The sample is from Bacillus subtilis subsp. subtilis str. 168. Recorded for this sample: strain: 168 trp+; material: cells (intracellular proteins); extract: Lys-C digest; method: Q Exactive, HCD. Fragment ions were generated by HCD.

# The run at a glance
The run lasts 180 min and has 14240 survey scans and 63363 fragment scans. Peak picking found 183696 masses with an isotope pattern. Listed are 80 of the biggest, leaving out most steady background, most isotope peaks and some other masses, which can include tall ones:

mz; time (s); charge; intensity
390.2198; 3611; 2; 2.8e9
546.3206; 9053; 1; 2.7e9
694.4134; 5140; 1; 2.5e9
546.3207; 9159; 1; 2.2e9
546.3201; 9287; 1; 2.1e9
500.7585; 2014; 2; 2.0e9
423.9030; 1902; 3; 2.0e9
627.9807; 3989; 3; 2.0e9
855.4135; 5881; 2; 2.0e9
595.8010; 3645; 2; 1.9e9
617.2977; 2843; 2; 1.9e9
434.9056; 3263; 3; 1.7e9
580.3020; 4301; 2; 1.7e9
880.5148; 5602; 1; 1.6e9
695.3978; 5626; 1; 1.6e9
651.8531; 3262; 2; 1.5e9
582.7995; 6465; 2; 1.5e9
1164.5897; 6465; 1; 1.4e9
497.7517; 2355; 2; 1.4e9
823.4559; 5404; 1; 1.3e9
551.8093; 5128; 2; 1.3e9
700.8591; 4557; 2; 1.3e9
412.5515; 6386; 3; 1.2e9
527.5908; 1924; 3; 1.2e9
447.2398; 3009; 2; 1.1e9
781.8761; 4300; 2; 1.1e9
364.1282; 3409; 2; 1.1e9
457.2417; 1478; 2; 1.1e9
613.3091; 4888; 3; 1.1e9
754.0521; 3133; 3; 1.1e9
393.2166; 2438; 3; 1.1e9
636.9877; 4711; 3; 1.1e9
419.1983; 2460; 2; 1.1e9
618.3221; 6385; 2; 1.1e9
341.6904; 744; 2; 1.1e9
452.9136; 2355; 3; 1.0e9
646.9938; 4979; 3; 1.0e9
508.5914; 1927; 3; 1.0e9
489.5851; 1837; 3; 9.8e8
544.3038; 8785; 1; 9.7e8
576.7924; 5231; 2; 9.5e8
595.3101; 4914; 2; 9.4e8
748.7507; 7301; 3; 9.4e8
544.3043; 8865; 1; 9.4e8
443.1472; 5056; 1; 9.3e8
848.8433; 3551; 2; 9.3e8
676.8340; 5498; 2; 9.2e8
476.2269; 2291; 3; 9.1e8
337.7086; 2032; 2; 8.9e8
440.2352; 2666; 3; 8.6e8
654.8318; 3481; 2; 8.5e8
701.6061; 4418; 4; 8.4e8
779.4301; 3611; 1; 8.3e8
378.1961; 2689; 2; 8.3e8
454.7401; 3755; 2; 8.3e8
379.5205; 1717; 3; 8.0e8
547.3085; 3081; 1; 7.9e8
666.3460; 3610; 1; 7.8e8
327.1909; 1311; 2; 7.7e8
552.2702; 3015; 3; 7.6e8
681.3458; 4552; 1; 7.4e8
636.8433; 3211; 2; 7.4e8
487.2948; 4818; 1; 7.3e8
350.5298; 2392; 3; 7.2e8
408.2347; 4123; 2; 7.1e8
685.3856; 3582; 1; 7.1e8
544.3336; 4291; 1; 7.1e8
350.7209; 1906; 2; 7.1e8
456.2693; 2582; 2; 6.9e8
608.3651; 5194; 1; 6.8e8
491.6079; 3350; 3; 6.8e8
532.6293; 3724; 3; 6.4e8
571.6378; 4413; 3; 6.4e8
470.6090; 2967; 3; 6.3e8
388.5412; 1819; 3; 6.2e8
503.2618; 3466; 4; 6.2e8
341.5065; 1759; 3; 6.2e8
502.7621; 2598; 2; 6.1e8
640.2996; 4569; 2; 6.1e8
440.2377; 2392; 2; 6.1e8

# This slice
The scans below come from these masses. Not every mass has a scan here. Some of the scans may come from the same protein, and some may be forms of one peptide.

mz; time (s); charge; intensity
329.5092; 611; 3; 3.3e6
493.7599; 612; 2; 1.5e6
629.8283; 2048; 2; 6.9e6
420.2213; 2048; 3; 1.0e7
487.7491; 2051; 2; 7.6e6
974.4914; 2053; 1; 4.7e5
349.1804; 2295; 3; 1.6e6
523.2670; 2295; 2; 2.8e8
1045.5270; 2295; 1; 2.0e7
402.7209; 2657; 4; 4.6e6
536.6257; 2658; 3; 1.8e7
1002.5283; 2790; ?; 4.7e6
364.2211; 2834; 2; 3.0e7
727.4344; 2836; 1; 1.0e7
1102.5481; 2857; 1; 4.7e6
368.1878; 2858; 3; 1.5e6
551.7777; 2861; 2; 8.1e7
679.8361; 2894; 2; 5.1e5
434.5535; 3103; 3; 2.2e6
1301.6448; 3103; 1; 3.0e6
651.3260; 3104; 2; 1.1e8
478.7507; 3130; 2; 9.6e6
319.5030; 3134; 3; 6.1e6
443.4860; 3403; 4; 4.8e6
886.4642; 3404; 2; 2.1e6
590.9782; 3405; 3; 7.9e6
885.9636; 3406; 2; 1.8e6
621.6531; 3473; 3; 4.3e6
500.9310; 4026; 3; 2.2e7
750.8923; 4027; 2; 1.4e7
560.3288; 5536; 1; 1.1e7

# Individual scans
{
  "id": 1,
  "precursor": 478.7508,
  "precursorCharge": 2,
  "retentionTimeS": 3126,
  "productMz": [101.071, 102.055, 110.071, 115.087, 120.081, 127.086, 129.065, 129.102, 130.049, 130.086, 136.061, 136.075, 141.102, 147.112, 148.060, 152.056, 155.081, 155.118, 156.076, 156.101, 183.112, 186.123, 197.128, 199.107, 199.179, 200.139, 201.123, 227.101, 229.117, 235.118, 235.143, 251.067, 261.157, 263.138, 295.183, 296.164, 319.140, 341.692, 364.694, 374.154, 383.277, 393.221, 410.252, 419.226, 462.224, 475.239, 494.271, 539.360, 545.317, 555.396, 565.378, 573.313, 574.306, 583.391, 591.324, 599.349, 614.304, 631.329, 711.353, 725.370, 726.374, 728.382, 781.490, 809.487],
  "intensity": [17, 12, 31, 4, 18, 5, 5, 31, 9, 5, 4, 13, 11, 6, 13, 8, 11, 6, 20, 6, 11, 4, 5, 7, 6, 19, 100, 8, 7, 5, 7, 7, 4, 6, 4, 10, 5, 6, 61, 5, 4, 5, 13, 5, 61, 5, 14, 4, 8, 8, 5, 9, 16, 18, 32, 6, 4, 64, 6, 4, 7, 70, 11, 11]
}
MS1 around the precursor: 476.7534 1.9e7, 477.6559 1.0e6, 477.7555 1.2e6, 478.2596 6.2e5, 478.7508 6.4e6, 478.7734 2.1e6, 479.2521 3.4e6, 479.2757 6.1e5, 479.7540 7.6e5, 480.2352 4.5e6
What it could be:
1) DLPGVRYH [secure]
Source protein: Small ribosomal subunit protein uS12 (rpsL, P21472)
What each peak is:
m/z 201.123: a2
m/z 728.382: y6
m/z 631.329: y5
m/z 364.694: y6++
m/z 110.071: H immonium
m/z 156.076: y1
m/z 574.306: y4
m/z 136.075: Y immonium
m/z 410.252: int. PGVR
m/z 155.081: int. PG
m/z 573.313: int. PGVRY
m/z 229.117: b2
m/z 711.353: y6-NH3
m/z 319.140: y2
m/z 475.239: y3
m/z 127.086: int. PG-CO
m/z 614.304: y5-NH3

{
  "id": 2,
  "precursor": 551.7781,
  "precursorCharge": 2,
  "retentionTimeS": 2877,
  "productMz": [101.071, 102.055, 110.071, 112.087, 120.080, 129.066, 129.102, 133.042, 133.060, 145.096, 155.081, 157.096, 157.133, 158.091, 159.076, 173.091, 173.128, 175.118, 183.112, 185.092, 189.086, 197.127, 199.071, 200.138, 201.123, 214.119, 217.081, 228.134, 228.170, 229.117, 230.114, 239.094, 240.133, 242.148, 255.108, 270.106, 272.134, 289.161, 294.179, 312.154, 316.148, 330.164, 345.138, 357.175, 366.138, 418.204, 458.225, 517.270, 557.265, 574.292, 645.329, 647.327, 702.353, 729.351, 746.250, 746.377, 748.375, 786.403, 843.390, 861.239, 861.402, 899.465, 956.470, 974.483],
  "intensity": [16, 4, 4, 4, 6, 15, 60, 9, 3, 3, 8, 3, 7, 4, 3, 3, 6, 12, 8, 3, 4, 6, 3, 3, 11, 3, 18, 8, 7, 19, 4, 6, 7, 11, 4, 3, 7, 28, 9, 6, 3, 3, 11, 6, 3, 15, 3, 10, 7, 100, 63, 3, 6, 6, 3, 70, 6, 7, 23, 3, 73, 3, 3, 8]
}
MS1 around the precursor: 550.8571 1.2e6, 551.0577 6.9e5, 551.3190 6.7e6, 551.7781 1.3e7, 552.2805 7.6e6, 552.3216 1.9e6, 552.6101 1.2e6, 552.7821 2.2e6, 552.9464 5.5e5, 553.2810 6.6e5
What it could be:
1) GALDTAGVENR [secure]
Source protein: Small ribosomal subunit protein uS12 (rpsL, P21472)
What each peak is:
m/z 574.292: y5
m/z 861.402: y8
m/z 746.377: y7
m/z 645.329: y6
m/z 129.102: int. GV-CO
m/z 289.161: y2
m/z 843.390: y8-H2O
m/z 229.117: int. LD
m/z 217.081: int. DT
m/z 101.071: a2
m/z 129.066: b2
m/z 418.204: y3
m/z 175.118: y1
m/z 201.123: int. LD-CO
m/z 345.138: int. DTAG
m/z 242.148: b3
m/z 517.270: y4
m/z 155.081: int. TA-H2O
m/z 974.483: y9
m/z 228.134: int. AGV
m/z 272.134: y2-NH3
m/z 557.265: y5-NH3
m/z 357.175: b4
m/z 312.154: int. LDT-H2O
m/z 729.351: y7-NH3
m/z 230.114: int. TAG
m/z 189.086: int. DT-CO
m/z 112.087: R-NH3 immonium
m/z 158.091: y1-NH3
m/z 102.055: E immonium
m/z 157.096: int. GV
m/z 173.091: int. TA
m/z 956.470: y9-H2O
m/z 145.096: int. TA-CO
m/z 330.164: int. LDT
m/z 458.225: b5
m/z 199.071: int. DT-H2O

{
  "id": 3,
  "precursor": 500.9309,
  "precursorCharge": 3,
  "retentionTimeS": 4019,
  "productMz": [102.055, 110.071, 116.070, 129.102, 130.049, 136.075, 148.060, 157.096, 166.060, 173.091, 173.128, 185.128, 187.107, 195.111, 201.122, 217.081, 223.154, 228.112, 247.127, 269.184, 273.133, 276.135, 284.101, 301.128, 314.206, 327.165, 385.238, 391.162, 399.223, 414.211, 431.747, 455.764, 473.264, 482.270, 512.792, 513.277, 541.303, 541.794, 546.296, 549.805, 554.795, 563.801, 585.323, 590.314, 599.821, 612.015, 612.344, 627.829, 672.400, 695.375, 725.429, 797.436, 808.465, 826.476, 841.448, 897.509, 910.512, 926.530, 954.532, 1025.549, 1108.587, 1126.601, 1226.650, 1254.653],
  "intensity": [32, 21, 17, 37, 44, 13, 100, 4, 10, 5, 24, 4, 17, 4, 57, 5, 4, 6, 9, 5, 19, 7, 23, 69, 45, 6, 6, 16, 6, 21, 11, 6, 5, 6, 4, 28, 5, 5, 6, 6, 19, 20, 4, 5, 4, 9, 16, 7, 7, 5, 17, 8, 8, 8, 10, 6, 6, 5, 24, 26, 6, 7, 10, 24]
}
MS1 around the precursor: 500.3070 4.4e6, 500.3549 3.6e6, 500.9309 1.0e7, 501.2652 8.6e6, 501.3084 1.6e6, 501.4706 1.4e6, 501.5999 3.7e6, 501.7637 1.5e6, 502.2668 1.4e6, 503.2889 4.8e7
What it could be:
1) YHIVRGALDTAGVE [secure]
Source protein: Small ribosomal subunit protein uS12 (rpsL, P21472)
What each peak is:
m/z 148.060: y1
m/z 301.128: b2
m/z 130.049: y1-H2O
m/z 129.102: int. GV-CO
m/z 102.055: E immonium
m/z 513.277: b4
m/z 1025.549: b9
m/z 1254.653: b12
m/z 110.071: H immonium
m/z 414.211: b3
m/z 563.801: b10++
m/z 273.133: a2
m/z 554.795: b10-H2O++
m/z 136.075: Y immonium
m/z 1226.650: a12
m/z 247.127: y2
m/z 797.436: b7
m/z 1126.601: b10
m/z 627.829: b12++
m/z 910.512: b8
m/z 399.223: b7++
m/z 1108.587: b10-H2O
m/z 455.764: b8++
m/z 590.314: b11-H2O++
m/z 217.081: int. DT
m/z 173.091: int. TA
m/z 157.096: int. GV
m/z 185.128: int. AL

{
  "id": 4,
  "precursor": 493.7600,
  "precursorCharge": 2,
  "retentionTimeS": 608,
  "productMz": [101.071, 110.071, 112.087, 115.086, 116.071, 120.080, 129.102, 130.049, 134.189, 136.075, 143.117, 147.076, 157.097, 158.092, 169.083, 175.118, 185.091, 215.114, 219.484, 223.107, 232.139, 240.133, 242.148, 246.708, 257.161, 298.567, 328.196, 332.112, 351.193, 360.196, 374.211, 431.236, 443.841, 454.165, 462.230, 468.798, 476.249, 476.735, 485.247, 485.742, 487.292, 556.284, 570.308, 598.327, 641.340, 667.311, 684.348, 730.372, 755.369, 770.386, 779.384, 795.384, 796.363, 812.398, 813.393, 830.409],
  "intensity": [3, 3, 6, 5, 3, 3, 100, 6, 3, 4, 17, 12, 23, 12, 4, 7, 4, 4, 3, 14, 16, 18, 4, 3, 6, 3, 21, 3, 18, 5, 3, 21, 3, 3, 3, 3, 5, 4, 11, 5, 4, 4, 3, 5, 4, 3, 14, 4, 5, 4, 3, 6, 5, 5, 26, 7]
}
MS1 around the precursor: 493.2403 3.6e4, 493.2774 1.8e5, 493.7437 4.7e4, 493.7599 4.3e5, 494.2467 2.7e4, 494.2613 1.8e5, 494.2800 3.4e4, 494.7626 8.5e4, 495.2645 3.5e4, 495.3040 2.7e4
What it could be:
1) GVENRAQGR [secure]
Source protein: Small ribosomal subunit protein uS12 (rpsL, P21472)
What each peak is:
m/z 129.102: a2
m/z 813.393: y7-NH3
m/z 157.097: b2
m/z 431.236: y4
m/z 351.193: y6++
m/z 232.139: y2
m/z 684.348: y6-NH3
m/z 158.092: y1-NH3
m/z 485.247: parent-NH3++
m/z 830.409: y7
m/z 175.118: y1
m/z 112.087: R-NH3 immonium
m/z 795.384: b8-NH3
m/z 755.369: b7
m/z 812.398: b8
m/z 360.196: y3
m/z 215.114: y2-NH3
m/z 556.284: b5
m/z 570.308: y5-NH3
m/z 101.071: Q immonium

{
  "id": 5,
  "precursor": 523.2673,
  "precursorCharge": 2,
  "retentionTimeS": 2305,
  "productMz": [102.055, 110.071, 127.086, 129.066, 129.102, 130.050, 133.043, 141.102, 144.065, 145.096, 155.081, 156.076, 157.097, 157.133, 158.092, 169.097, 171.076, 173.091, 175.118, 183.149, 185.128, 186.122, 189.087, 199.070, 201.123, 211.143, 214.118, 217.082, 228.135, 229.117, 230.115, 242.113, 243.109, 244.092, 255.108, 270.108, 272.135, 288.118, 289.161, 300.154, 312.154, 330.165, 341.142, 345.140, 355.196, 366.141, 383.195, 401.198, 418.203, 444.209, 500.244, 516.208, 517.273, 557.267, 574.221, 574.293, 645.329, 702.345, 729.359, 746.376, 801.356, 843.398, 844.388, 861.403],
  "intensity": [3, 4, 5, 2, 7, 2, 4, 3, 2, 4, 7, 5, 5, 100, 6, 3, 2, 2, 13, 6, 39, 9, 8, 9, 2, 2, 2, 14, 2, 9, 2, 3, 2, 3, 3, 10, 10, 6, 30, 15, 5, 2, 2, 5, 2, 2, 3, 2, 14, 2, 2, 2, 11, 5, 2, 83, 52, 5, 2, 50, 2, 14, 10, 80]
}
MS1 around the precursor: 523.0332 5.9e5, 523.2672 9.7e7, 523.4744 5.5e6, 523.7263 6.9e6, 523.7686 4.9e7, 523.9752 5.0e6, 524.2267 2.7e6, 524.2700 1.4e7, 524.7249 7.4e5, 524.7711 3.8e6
Compared with scan 2, this peptide measures about 57.02 Da lighter. Recurring here: that scan's y1, y2, y3, y4, y5, y6, y7 and y8. Moved by the same mass: that scan's b3 to 185.128 (b2 here), b4 to 300.154 (b3 here), b5 to 401.198 (b4 here).
What it could be:
1) ALDTAGVENR [secure]
Source protein: Small ribosomal subunit protein uS12 (rpsL, P21472)
What each peak is:
m/z 157.133: a2
m/z 574.293: y5
m/z 861.403: y8
m/z 645.329: y6
m/z 746.376: y7
m/z 185.128: b2
m/z 289.161: y2
m/z 300.154: b3
m/z 843.398: y8-H2O
m/z 217.082: int. DT
m/z 418.203: y3
m/z 175.118: y1
m/z 517.273: y4
m/z 270.108: int. DTA-H2O
m/z 272.135: y2-NH3
m/z 229.117: int. LD
m/z 199.070: int. DT-H2O
m/z 189.087: int. DT-CO
m/z 129.102: int. GV-CO
m/z 155.081: int. TA-H2O
m/z 158.092: y1-NH3
m/z 288.118: int. DTA
m/z 157.097: int. GV
m/z 557.267: y5-NH3
m/z 312.154: int. LDT-H2O
m/z 345.140: int. DTAG
m/z 145.096: int. TA-CO
m/z 244.092: int. EN
m/z 383.195: b4-H2O
m/z 102.055: E immonium
m/z 173.091: int. TA
m/z 401.198: b4
m/z 228.135: int. AGV
m/z 201.123: int. LD-CO
m/z 330.165: int. LDT
m/z 129.066: int. AG
m/z 500.244: y4-NH3

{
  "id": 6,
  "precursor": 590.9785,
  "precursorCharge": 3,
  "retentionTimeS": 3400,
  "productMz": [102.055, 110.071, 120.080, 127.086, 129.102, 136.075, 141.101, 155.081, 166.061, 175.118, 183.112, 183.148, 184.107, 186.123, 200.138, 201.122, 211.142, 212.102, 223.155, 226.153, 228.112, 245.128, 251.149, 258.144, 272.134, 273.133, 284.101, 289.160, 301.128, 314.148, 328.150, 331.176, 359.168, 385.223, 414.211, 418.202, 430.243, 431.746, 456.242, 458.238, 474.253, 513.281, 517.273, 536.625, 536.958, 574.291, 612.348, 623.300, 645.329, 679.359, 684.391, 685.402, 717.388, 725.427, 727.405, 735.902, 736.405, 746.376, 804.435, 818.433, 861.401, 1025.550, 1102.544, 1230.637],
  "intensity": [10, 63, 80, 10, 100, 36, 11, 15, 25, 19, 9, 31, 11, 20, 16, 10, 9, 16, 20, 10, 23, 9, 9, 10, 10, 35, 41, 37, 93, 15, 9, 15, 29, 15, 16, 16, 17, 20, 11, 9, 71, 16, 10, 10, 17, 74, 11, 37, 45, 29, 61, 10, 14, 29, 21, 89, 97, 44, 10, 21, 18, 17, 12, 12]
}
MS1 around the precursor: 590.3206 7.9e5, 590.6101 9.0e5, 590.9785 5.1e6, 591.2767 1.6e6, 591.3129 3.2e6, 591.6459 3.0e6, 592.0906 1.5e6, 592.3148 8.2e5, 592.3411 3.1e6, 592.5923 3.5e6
Against scan 3, the neutral mass is about 270.14 Da heavier. The peaks in common include that scan's b2, b3, b4 and b9. Moved by the same mass: scan 3's y1 to 418.202 (y3 here), y2 to 517.273 (y4 here).
What it could be:
1) YHIVRGALDTAGVENR [secure]
Source protein: Small ribosomal subunit protein uS12 (rpsL, P21472)
What each peak is:
m/z 736.405: y14++ M+1
m/z 301.128: b2
m/z 735.902: y14++
m/z 574.291: y5
m/z 110.071: H immonium
m/z 645.329: y6
m/z 746.376: y7
m/z 289.160: y2
m/z 136.075: Y immonium
m/z 273.133: a2
m/z 679.359: y13++
m/z 223.155: int. HI-CO
m/z 175.118: y1
m/z 861.401: y8
m/z 1025.550: b9
m/z 536.958: y15+++ M+1
m/z 418.202: y3
m/z 414.211: b3
m/z 513.281: b4
m/z 1102.544: y11
m/z 517.273: y4
m/z 102.055: E immonium
m/z 536.625: y15+++
m/z 804.435: y15++
m/z 272.134: y2-NH3
m/z 251.149: int. HI

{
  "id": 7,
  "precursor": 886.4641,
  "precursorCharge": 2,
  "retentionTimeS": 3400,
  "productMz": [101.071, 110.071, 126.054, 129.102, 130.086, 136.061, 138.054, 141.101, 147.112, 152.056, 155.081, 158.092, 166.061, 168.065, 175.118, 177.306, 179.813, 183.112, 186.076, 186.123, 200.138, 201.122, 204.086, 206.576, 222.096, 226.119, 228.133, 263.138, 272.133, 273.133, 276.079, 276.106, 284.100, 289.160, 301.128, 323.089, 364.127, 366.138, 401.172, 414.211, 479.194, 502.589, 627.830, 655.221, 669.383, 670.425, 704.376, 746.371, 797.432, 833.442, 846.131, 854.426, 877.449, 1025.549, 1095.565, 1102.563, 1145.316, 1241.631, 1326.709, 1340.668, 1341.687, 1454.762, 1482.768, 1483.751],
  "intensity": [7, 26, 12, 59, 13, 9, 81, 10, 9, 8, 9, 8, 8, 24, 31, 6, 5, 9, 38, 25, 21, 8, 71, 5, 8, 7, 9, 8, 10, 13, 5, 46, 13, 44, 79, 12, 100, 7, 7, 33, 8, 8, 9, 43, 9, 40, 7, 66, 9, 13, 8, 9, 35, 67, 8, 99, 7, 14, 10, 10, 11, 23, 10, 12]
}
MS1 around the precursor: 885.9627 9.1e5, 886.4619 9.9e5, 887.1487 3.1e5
What it could be:
1) YHIVRGALDTAGVENR at M+1 [secure]
Source protein: Small ribosomal subunit protein uS12 (rpsL, P21472)
What each peak is:
m/z 301.128: b2
m/z 1025.549: b9
m/z 746.371: y7
m/z 289.160: y2
m/z 877.449: parent-NH3++
m/z 414.211: b3
m/z 175.118: y1
m/z 110.071: H immonium
m/z 1454.762: a14
m/z 1241.631: y12-NH3
m/z 273.133: a2
m/z 272.133: y2-NH3
m/z 1482.768: b14
m/z 797.432: b7
m/z 228.133: int. AGV
m/z 669.383: b5
m/z 627.830: b12++
m/z 158.092: y1-NH3
m/z 401.172: y3-NH3

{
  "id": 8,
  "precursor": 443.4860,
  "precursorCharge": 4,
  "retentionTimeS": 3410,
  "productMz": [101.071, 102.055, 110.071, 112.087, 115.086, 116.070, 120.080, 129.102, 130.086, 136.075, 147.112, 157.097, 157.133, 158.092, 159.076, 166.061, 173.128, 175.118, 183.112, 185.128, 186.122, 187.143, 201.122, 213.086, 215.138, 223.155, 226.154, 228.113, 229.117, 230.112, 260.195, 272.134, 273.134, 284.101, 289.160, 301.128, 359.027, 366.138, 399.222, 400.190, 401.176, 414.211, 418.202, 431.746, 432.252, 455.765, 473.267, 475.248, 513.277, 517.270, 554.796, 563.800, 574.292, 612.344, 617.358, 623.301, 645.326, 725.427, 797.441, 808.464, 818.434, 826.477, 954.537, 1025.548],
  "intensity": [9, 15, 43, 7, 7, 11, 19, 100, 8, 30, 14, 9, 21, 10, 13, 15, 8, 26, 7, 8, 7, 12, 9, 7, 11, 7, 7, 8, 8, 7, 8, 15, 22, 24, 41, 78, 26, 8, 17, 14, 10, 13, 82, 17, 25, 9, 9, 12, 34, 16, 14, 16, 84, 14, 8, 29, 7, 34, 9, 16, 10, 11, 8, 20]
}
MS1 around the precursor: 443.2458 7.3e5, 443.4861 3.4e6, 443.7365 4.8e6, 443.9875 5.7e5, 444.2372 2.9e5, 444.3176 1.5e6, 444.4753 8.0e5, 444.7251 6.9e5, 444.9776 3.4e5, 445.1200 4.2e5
Same neutral mass as scan 6, in a different charge state and at about the same time. Recurring here: scan 6's b4, b9, y1, y2, y3, y4, y5 and y6.
What it could be:
1) YHIVRGALDTAGVENR [secure]
Source protein: Small ribosomal subunit protein uS12 (rpsL, P21472)
What each peak is:
m/z 129.102: int. GV-CO
m/z 574.292: y5
m/z 418.202: y3
m/z 301.128: b2
m/z 110.071: H immonium
m/z 289.160: y2
m/z 513.277: b4
m/z 136.075: Y immonium
m/z 175.118: y1
m/z 273.134: a2
m/z 157.133: int. AL-CO
m/z 1025.548: b9
m/z 399.222: b7++
m/z 563.800: b10++
m/z 517.270: y4
m/z 272.134: y2-NH3
m/z 102.055: E immonium
m/z 554.796: b10-H2O++
m/z 400.190: y3-H2O
m/z 414.211: b3
m/z 158.092: y1-NH3
m/z 401.176: y3-NH3
m/z 157.097: int. GV
m/z 201.122: int. LD-CO
m/z 455.765: b8++
m/z 797.441: b7
m/z 229.117: int. LD
m/z 185.128: int. AL
m/z 112.087: R-NH3 immonium
m/z 230.112: int. TAG
m/z 645.326: y6

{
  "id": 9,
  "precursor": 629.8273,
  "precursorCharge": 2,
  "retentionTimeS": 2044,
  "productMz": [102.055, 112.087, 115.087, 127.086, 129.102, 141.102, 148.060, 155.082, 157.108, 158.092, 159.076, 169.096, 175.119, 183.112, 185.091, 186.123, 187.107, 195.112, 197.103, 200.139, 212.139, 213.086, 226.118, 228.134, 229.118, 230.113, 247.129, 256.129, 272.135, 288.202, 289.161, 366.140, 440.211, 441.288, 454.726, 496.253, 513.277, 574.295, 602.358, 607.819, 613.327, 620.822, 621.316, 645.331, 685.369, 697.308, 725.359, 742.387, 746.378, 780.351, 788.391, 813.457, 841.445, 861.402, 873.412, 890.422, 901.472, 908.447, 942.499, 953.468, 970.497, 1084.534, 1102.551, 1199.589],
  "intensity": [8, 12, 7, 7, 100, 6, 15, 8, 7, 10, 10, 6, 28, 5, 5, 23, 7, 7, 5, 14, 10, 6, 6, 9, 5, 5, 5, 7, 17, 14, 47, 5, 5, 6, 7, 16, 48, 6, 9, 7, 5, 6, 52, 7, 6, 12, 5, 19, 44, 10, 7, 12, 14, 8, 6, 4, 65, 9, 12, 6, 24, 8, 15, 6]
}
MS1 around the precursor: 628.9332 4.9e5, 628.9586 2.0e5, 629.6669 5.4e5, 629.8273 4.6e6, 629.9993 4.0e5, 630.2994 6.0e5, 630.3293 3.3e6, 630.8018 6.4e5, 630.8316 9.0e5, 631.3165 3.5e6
Relative to scan 2, the neutral mass is about 156.10 Da heavier. The peaks in common include scan 2's y1, y2, y5, y6, y7 and y8. Moved by the same mass: that scan's b4 to 513.277 (b5 here).
What it could be:
1) RGALDTAGVENR [secure]
Source protein: Small ribosomal subunit protein uS12 (rpsL, P21472)
What each peak is:
m/z 621.316: parent-NH3++
m/z 513.277: b5
m/z 289.161: y2
m/z 746.378: y7
m/z 175.119: y1
m/z 970.497: b10
m/z 742.387: b8
m/z 272.135: y2-NH3
m/z 496.253: b5-NH3
m/z 1102.551: y11
m/z 841.445: b9
m/z 112.087: R-NH3 immonium
m/z 813.457: a9
m/z 942.499: a10
m/z 158.092: y1-NH3
m/z 228.134: int. AGV
m/z 102.055: E immonium
m/z 861.402: y8
m/z 1084.534: b11
m/z 157.108: y1-H2O
m/z 645.331: y6
m/z 620.822: parent-H2O++
m/z 685.369: b7
m/z 953.468: b10-NH3
m/z 574.295: y5
m/z 230.113: int. TAG
m/z 725.359: b8-NH3
m/z 197.103: b2-NH3
m/z 229.118: int. LD

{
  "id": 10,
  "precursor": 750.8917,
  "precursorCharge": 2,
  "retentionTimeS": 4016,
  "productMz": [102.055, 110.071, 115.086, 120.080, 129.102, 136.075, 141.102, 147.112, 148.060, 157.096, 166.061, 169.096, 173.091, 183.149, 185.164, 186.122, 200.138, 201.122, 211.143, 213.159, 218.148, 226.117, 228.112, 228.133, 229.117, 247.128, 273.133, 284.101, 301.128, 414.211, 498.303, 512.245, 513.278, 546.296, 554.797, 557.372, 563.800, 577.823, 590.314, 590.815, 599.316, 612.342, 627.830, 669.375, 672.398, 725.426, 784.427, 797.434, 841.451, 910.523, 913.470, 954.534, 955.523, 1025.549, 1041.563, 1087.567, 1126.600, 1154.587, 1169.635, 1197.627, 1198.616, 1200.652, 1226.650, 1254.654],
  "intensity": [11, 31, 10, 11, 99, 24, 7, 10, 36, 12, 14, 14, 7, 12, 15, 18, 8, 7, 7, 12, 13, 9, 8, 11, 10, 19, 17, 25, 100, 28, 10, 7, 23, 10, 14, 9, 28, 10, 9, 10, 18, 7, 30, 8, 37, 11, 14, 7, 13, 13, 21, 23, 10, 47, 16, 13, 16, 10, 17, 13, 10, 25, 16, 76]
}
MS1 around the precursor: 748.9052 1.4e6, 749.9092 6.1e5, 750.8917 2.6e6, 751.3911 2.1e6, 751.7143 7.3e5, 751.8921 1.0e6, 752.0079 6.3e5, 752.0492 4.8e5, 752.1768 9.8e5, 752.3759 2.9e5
Same neutral mass as scan 3, in a different charge state and at about the same time. Shared peaks include scan 3's b8, b9, b10, b10++, b12, b12++, y1 and y2.
What it could be:
1) YHIVRGALDTAGVE [secure]
Source protein: Small ribosomal subunit protein uS12 (rpsL, P21472)
What each peak is:
m/z 301.128: b2
m/z 129.102: int. GV-CO
m/z 1254.654: b12
m/z 1025.549: b9
m/z 148.060: y1
m/z 110.071: H immonium
m/z 627.830: b12++
m/z 414.211: b3
m/z 563.800: b10++
m/z 1200.652: y12
m/z 136.075: Y immonium
m/z 513.278: b4
m/z 247.128: y2
m/z 599.316: b11++
m/z 273.133: a2
m/z 1169.635: a11
m/z 1226.650: a12
m/z 1126.600: b10
m/z 185.164: int. IV-CO
m/z 554.797: b10-H2O++
m/z 1087.567: y11
m/z 910.523: b8
m/z 1197.627: b11
m/z 213.159: int. IV
m/z 157.096: int. GV
m/z 102.055: E immonium
m/z 228.133: int. AGV
m/z 229.117: y2-H2O
m/z 590.815: b11-H2O++ M+1
m/z 590.314: b11-H2O++
m/z 669.375: b5
m/z 797.434: b7
m/z 173.091: int. TA

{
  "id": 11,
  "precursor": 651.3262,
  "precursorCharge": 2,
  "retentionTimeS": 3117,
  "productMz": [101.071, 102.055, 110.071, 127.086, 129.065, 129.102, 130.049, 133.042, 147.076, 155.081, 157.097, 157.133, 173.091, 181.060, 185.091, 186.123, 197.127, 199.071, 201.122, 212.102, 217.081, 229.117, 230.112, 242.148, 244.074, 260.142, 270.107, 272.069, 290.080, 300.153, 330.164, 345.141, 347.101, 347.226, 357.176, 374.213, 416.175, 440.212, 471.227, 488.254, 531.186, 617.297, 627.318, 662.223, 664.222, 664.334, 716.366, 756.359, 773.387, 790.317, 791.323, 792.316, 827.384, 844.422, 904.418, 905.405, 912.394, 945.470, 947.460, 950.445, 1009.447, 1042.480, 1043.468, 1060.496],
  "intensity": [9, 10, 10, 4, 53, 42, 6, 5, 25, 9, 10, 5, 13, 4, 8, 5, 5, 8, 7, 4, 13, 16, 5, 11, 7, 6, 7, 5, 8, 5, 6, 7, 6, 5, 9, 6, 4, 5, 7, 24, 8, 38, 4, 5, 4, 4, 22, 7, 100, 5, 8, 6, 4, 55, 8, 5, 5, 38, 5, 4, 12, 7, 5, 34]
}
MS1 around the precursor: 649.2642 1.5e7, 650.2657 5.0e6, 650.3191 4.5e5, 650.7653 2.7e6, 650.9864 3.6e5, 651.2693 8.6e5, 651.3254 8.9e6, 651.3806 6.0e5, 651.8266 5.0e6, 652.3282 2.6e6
Compared with scan 2, this peptide measures about 199.10 Da heavier. Recurring here: scan 2's b2, b3 and b4. Shifted by that mass: that scan's y1 to 374.213 (y3 here), y2 to 488.254 (y4 here), y3 to 617.297 (y5 here), y4 to 716.366 (y6 here), y5 to 773.387 (y7 here).
What it could be:
1) GALDTAGVENRAQ [secure]
Source protein: Small ribosomal subunit protein uS12 (rpsL, P21472)
What each peak is:
m/z 773.387: y7
m/z 844.422: y8
m/z 129.065: b2
m/z 129.102: int. GV-CO
m/z 945.470: y9
m/z 617.297: y5
m/z 1060.496: y10
m/z 147.076: y1
m/z 488.254: y4
m/z 716.366: y6
m/z 229.117: int. LD
m/z 217.081: int. DT
m/z 173.091: int. TA
m/z 242.148: b3
m/z 102.055: E immonium
m/z 157.097: int. GV
m/z 155.081: int. TA-H2O
m/z 357.176: b4
m/z 101.071: a2
m/z 199.071: int. DT-H2O
m/z 345.141: int. DTAG
m/z 471.227: y4-NH3
m/z 201.122: int. LD-CO
m/z 756.359: y7-NH3
m/z 1042.480: y10-H2O
m/z 130.049: y1-NH3
m/z 330.164: int. LDT
m/z 374.213: y3
m/z 1043.468: y10-NH3
m/z 300.153: int. ALD
m/z 440.212: b5-H2O
m/z 230.112: int. TAG
m/z 212.102: int. TAG-H2O

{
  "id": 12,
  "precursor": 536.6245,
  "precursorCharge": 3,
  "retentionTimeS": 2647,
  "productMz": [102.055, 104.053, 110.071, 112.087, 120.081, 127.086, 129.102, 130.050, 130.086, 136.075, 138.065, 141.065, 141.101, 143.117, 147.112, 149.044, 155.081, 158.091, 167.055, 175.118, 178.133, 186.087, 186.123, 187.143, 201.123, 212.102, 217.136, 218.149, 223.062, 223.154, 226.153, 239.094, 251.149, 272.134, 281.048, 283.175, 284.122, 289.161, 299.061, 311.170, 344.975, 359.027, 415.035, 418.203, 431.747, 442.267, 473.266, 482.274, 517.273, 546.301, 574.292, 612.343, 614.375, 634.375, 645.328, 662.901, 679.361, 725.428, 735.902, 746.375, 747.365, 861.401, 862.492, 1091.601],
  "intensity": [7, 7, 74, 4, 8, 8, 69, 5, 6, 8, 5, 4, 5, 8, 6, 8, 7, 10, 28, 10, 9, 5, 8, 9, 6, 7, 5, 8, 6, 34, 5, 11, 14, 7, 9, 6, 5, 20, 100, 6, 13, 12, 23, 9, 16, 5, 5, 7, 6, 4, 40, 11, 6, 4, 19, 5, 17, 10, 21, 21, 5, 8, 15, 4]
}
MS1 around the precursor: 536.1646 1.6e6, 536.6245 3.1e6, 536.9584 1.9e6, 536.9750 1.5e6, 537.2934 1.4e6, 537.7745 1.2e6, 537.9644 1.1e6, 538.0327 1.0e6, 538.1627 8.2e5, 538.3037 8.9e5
Against scan 6, the neutral mass is about 163.06 Da lighter. The peaks in common include that scan's y3, y4, y5, y6, y7, y8, y13++ and y14++. Moved by the same mass: that scan's b3 to 251.149 (b2 here), b9 to 862.492 (b8 here).
What it could be:
1) HIVRGALDTAGVENR [secure]
Source protein: Small ribosomal subunit protein uS12 (rpsL, P21472)
What each peak is:
m/z 110.071: H immonium
m/z 574.292: y5
m/z 223.154: a2
m/z 746.375: y7
m/z 735.902: y14++
m/z 289.161: y2
m/z 645.328: y6
m/z 679.361: y13++
m/z 431.747: b8++
m/z 862.492: b8
m/z 251.149: b2
m/z 175.118: y1
m/z 158.091: y1-NH3
m/z 418.203: y3
m/z 861.401: y8
m/z 482.274: b9++
m/z 102.055: E immonium
m/z 272.134: y2-NH3
m/z 517.273: y4
m/z 473.266: b9-H2O++
m/z 1091.601: b11
m/z 634.375: b6
m/z 546.301: b11++
m/z 112.087: R-NH3 immonium

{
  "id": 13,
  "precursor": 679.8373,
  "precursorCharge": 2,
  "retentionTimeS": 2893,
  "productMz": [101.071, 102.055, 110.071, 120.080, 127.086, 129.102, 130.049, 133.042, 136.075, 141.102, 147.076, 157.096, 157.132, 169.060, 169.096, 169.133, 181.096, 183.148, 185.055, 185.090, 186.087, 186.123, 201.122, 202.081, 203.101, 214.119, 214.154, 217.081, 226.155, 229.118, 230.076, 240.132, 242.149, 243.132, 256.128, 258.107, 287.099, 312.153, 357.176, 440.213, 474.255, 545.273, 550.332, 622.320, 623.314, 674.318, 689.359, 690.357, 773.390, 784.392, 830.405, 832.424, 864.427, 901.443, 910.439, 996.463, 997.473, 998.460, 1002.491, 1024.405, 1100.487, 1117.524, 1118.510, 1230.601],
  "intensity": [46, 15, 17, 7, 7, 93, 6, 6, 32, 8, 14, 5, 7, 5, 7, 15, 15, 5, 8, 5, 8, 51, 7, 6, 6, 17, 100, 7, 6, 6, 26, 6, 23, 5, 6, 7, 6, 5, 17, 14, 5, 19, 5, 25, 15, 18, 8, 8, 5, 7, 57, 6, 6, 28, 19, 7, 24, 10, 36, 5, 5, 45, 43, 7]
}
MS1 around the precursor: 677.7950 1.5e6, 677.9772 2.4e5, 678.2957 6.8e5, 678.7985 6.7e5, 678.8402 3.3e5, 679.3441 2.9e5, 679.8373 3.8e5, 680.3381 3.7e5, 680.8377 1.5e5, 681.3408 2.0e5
Against scan 11, this peptide measures about 57.02 Da heavier. The peaks in common include scan 11's b3 and b4. Shifted by that mass: that scan's y4 to 545.273 (y5 here), y5 to 674.318 (y6 here), y6 to 773.390 (y7 here), y7 to 830.405 (y8 here), y8 to 901.443 (y9 here).
What it could be:
1) GALDTAGVENRAQG [secure]
Source protein: Small ribosomal subunit protein uS12 (rpsL, P21472)
What each peak is:
m/z 214.154: a3
m/z 129.102: int. GV-CO
m/z 830.405: y8
m/z 101.071: a2
m/z 1117.524: y11
m/z 1002.491: y10
m/z 901.443: y9
m/z 242.149: b3
m/z 545.273: y5
m/z 674.318: y6
m/z 357.176: b4
m/z 102.055: E immonium
m/z 440.213: b5-H2O
m/z 186.087: y2-H2O
m/z 201.122: int. LD-CO
m/z 258.107: y3-NH3
m/z 217.081: int. DT
m/z 1230.601: y12
m/z 229.118: int. LD
m/z 157.096: int. GV
m/z 1100.487: y11-NH3
m/z 773.390: y7

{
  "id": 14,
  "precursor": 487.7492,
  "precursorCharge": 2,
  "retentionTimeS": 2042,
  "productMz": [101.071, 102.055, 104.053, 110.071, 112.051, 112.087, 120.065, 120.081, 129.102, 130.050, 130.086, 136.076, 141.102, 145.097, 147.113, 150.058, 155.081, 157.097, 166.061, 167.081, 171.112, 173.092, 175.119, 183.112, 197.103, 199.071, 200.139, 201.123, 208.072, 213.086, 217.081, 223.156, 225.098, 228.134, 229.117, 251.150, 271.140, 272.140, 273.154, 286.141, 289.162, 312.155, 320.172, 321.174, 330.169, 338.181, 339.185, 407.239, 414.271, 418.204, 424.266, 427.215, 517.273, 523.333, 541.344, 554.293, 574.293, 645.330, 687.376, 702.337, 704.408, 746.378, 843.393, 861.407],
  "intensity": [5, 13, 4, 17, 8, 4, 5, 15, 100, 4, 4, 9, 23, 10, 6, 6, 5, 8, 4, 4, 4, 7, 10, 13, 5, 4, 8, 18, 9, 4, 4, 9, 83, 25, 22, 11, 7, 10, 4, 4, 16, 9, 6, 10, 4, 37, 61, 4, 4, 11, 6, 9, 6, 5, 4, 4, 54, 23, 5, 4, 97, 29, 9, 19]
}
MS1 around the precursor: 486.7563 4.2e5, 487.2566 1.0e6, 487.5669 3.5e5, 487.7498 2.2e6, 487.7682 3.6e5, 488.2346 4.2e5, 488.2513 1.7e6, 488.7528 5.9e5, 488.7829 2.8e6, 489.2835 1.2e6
Compared with scan 5, the neutral mass is about 71.04 Da lighter. Recurring here: that scan's y1, y2, y3, y4, y5, y6, y7 and y8. Shifted by that mass: that scan's b3 to 229.117 (b2 here), b4 to 330.169 (b3 here).
What it could be:
1) LDTAGVENR [secure]
Source protein: Small ribosomal subunit protein uS12 (rpsL, P21472)
What each peak is:
m/z 574.293: y5
m/z 746.378: y7
m/z 228.134: int. AGV
m/z 645.330: y6
m/z 229.117: b2
m/z 861.407: y8
m/z 201.123: a2
m/z 289.162: y2
m/z 102.055: E immonium
m/z 418.204: y3
m/z 175.119: y1
m/z 312.155: b3-H2O
m/z 843.393: y8-H2O
m/z 517.273: y4
m/z 330.169: b3
m/z 112.087: R-NH3 immonium
m/z 286.141: int. GVE

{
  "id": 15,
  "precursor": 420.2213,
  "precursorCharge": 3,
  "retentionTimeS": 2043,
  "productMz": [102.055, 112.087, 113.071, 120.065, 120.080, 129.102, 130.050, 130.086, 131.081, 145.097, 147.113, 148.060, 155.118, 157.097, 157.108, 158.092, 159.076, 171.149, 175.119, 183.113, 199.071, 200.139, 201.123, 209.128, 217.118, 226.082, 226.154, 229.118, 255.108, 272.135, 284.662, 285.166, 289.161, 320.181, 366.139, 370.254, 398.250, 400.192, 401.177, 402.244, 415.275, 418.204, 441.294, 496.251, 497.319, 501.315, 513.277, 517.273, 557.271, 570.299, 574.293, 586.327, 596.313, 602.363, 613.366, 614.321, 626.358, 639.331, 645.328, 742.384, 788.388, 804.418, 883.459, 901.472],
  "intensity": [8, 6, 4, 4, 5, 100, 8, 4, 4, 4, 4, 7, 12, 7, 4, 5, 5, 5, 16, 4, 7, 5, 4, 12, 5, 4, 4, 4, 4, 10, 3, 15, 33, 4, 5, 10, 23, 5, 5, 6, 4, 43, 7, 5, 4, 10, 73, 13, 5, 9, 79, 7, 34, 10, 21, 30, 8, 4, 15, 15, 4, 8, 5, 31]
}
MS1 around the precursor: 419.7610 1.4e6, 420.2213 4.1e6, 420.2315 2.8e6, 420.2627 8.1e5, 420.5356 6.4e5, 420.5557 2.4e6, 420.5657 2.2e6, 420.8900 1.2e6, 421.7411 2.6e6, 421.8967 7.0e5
Same neutral mass as scan 9, at another charge and at about the same time. The peaks in common include that scan's b5, b8, y1, y2, y5 and y6.
What it could be:
1) RGALDTAGVENR [secure]
Source protein: Small ribosomal subunit protein uS12 (rpsL, P21472)
What each peak is:
m/z 129.102: int. GV-CO
m/z 574.293: y5
m/z 513.277: b5
m/z 418.204: y3
m/z 596.313: b6-H2O
m/z 289.161: y2
m/z 614.321: b6
m/z 398.250: b4
m/z 175.119: y1
m/z 645.328: y6
m/z 742.384: b8
m/z 285.166: b3
m/z 517.273: y4
m/z 272.135: y2-NH3
m/z 370.254: a4
m/z 102.055: E immonium
m/z 157.097: int. GV
m/z 586.327: a6
m/z 112.087: R-NH3 immonium
m/z 496.251: b5-NH3
m/z 158.092: y1-NH3
m/z 400.192: y3-H2O
m/z 401.177: y3-NH3
m/z 557.271: y5-NH3
m/z 201.123: int. LD-CO
m/z 157.108: y1-H2O
m/z 229.118: int. LD

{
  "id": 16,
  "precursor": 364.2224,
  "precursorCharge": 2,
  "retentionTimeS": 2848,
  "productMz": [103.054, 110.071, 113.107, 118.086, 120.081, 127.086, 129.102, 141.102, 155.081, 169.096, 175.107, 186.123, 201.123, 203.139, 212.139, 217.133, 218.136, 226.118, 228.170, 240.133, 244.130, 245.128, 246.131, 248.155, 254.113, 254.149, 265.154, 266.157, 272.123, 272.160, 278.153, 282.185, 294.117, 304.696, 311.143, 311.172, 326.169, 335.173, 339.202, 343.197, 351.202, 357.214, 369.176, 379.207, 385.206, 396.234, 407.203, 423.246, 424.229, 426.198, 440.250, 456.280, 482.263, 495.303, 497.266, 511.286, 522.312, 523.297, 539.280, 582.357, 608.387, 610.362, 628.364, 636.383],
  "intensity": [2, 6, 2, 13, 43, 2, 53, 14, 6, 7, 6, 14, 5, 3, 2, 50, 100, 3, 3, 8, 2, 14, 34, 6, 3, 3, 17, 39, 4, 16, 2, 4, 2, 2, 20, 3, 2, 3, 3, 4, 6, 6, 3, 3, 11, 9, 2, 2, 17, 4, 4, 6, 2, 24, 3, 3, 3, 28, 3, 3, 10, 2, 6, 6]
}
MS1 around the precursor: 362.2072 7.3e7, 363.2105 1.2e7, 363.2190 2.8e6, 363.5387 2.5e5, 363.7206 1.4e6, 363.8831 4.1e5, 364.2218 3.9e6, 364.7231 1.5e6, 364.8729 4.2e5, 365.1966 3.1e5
What it could be:
1) VKDLPGV [probable]
Source protein: Small ribosomal subunit protein uS12 (rpsL, P21472)
What each peak is:
m/z 272.160: y3
m/z 118.086: y1
m/z 628.364: y6
m/z 456.280: b4
m/z 175.107: y2
m/z 343.197: b3
m/z 254.149: y3-H2O
m/z 228.170: b2
m/z 326.169: b3-NH3
m/z 482.263: y5-H2O

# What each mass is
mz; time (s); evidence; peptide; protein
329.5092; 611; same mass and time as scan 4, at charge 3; GVENRAQGR; rpsL
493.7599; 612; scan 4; GVENRAQGR; rpsL
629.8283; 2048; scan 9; RGALDTAGVENR; rpsL
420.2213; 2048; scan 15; RGALDTAGVENR; rpsL
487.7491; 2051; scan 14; LDTAGVENR; rpsL
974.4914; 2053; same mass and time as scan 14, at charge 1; LDTAGVENR; rpsL
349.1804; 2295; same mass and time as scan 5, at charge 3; ALDTAGVENR; rpsL
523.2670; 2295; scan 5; ALDTAGVENR; rpsL
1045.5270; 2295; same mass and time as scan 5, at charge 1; ALDTAGVENR; rpsL
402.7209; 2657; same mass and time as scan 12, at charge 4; HIVRGALDTAGVENR; rpsL
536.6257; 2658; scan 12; HIVRGALDTAGVENR; rpsL
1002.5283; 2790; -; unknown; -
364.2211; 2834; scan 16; VKDLPGV; rpsL
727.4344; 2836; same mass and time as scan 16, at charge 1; VKDLPGV; rpsL
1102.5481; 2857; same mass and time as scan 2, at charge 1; GALDTAGVENR; rpsL
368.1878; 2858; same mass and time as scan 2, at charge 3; GALDTAGVENR; rpsL
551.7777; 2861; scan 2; GALDTAGVENR; rpsL
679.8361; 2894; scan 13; GALDTAGVENRAQG; rpsL
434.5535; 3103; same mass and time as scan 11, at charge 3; GALDTAGVENRAQ; rpsL
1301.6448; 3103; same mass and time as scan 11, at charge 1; GALDTAGVENRAQ; rpsL
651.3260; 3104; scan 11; GALDTAGVENRAQ; rpsL
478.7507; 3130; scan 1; DLPGVRYH; rpsL
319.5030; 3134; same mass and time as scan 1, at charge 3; DLPGVRYH; rpsL
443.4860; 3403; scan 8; YHIVRGALDTAGVENR; rpsL
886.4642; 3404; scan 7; YHIVRGALDTAGVENR at M+1; rpsL
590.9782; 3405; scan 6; YHIVRGALDTAGVENR; rpsL
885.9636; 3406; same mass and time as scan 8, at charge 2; YHIVRGALDTAGVENR; rpsL
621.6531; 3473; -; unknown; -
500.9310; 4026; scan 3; YHIVRGALDTAGVE; rpsL
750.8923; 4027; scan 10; YHIVRGALDTAGVE; rpsL
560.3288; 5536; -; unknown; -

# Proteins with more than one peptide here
- Scans 1, 2, 3, 4, 5, 6, 7, 8, 9, 10, 11, 12, 13, 14, 15 and 16: 12 peptides of Small ribosomal subunit protein uS12 (rpsL, P21472). These scans cover residues 100-127 of its 138 residues.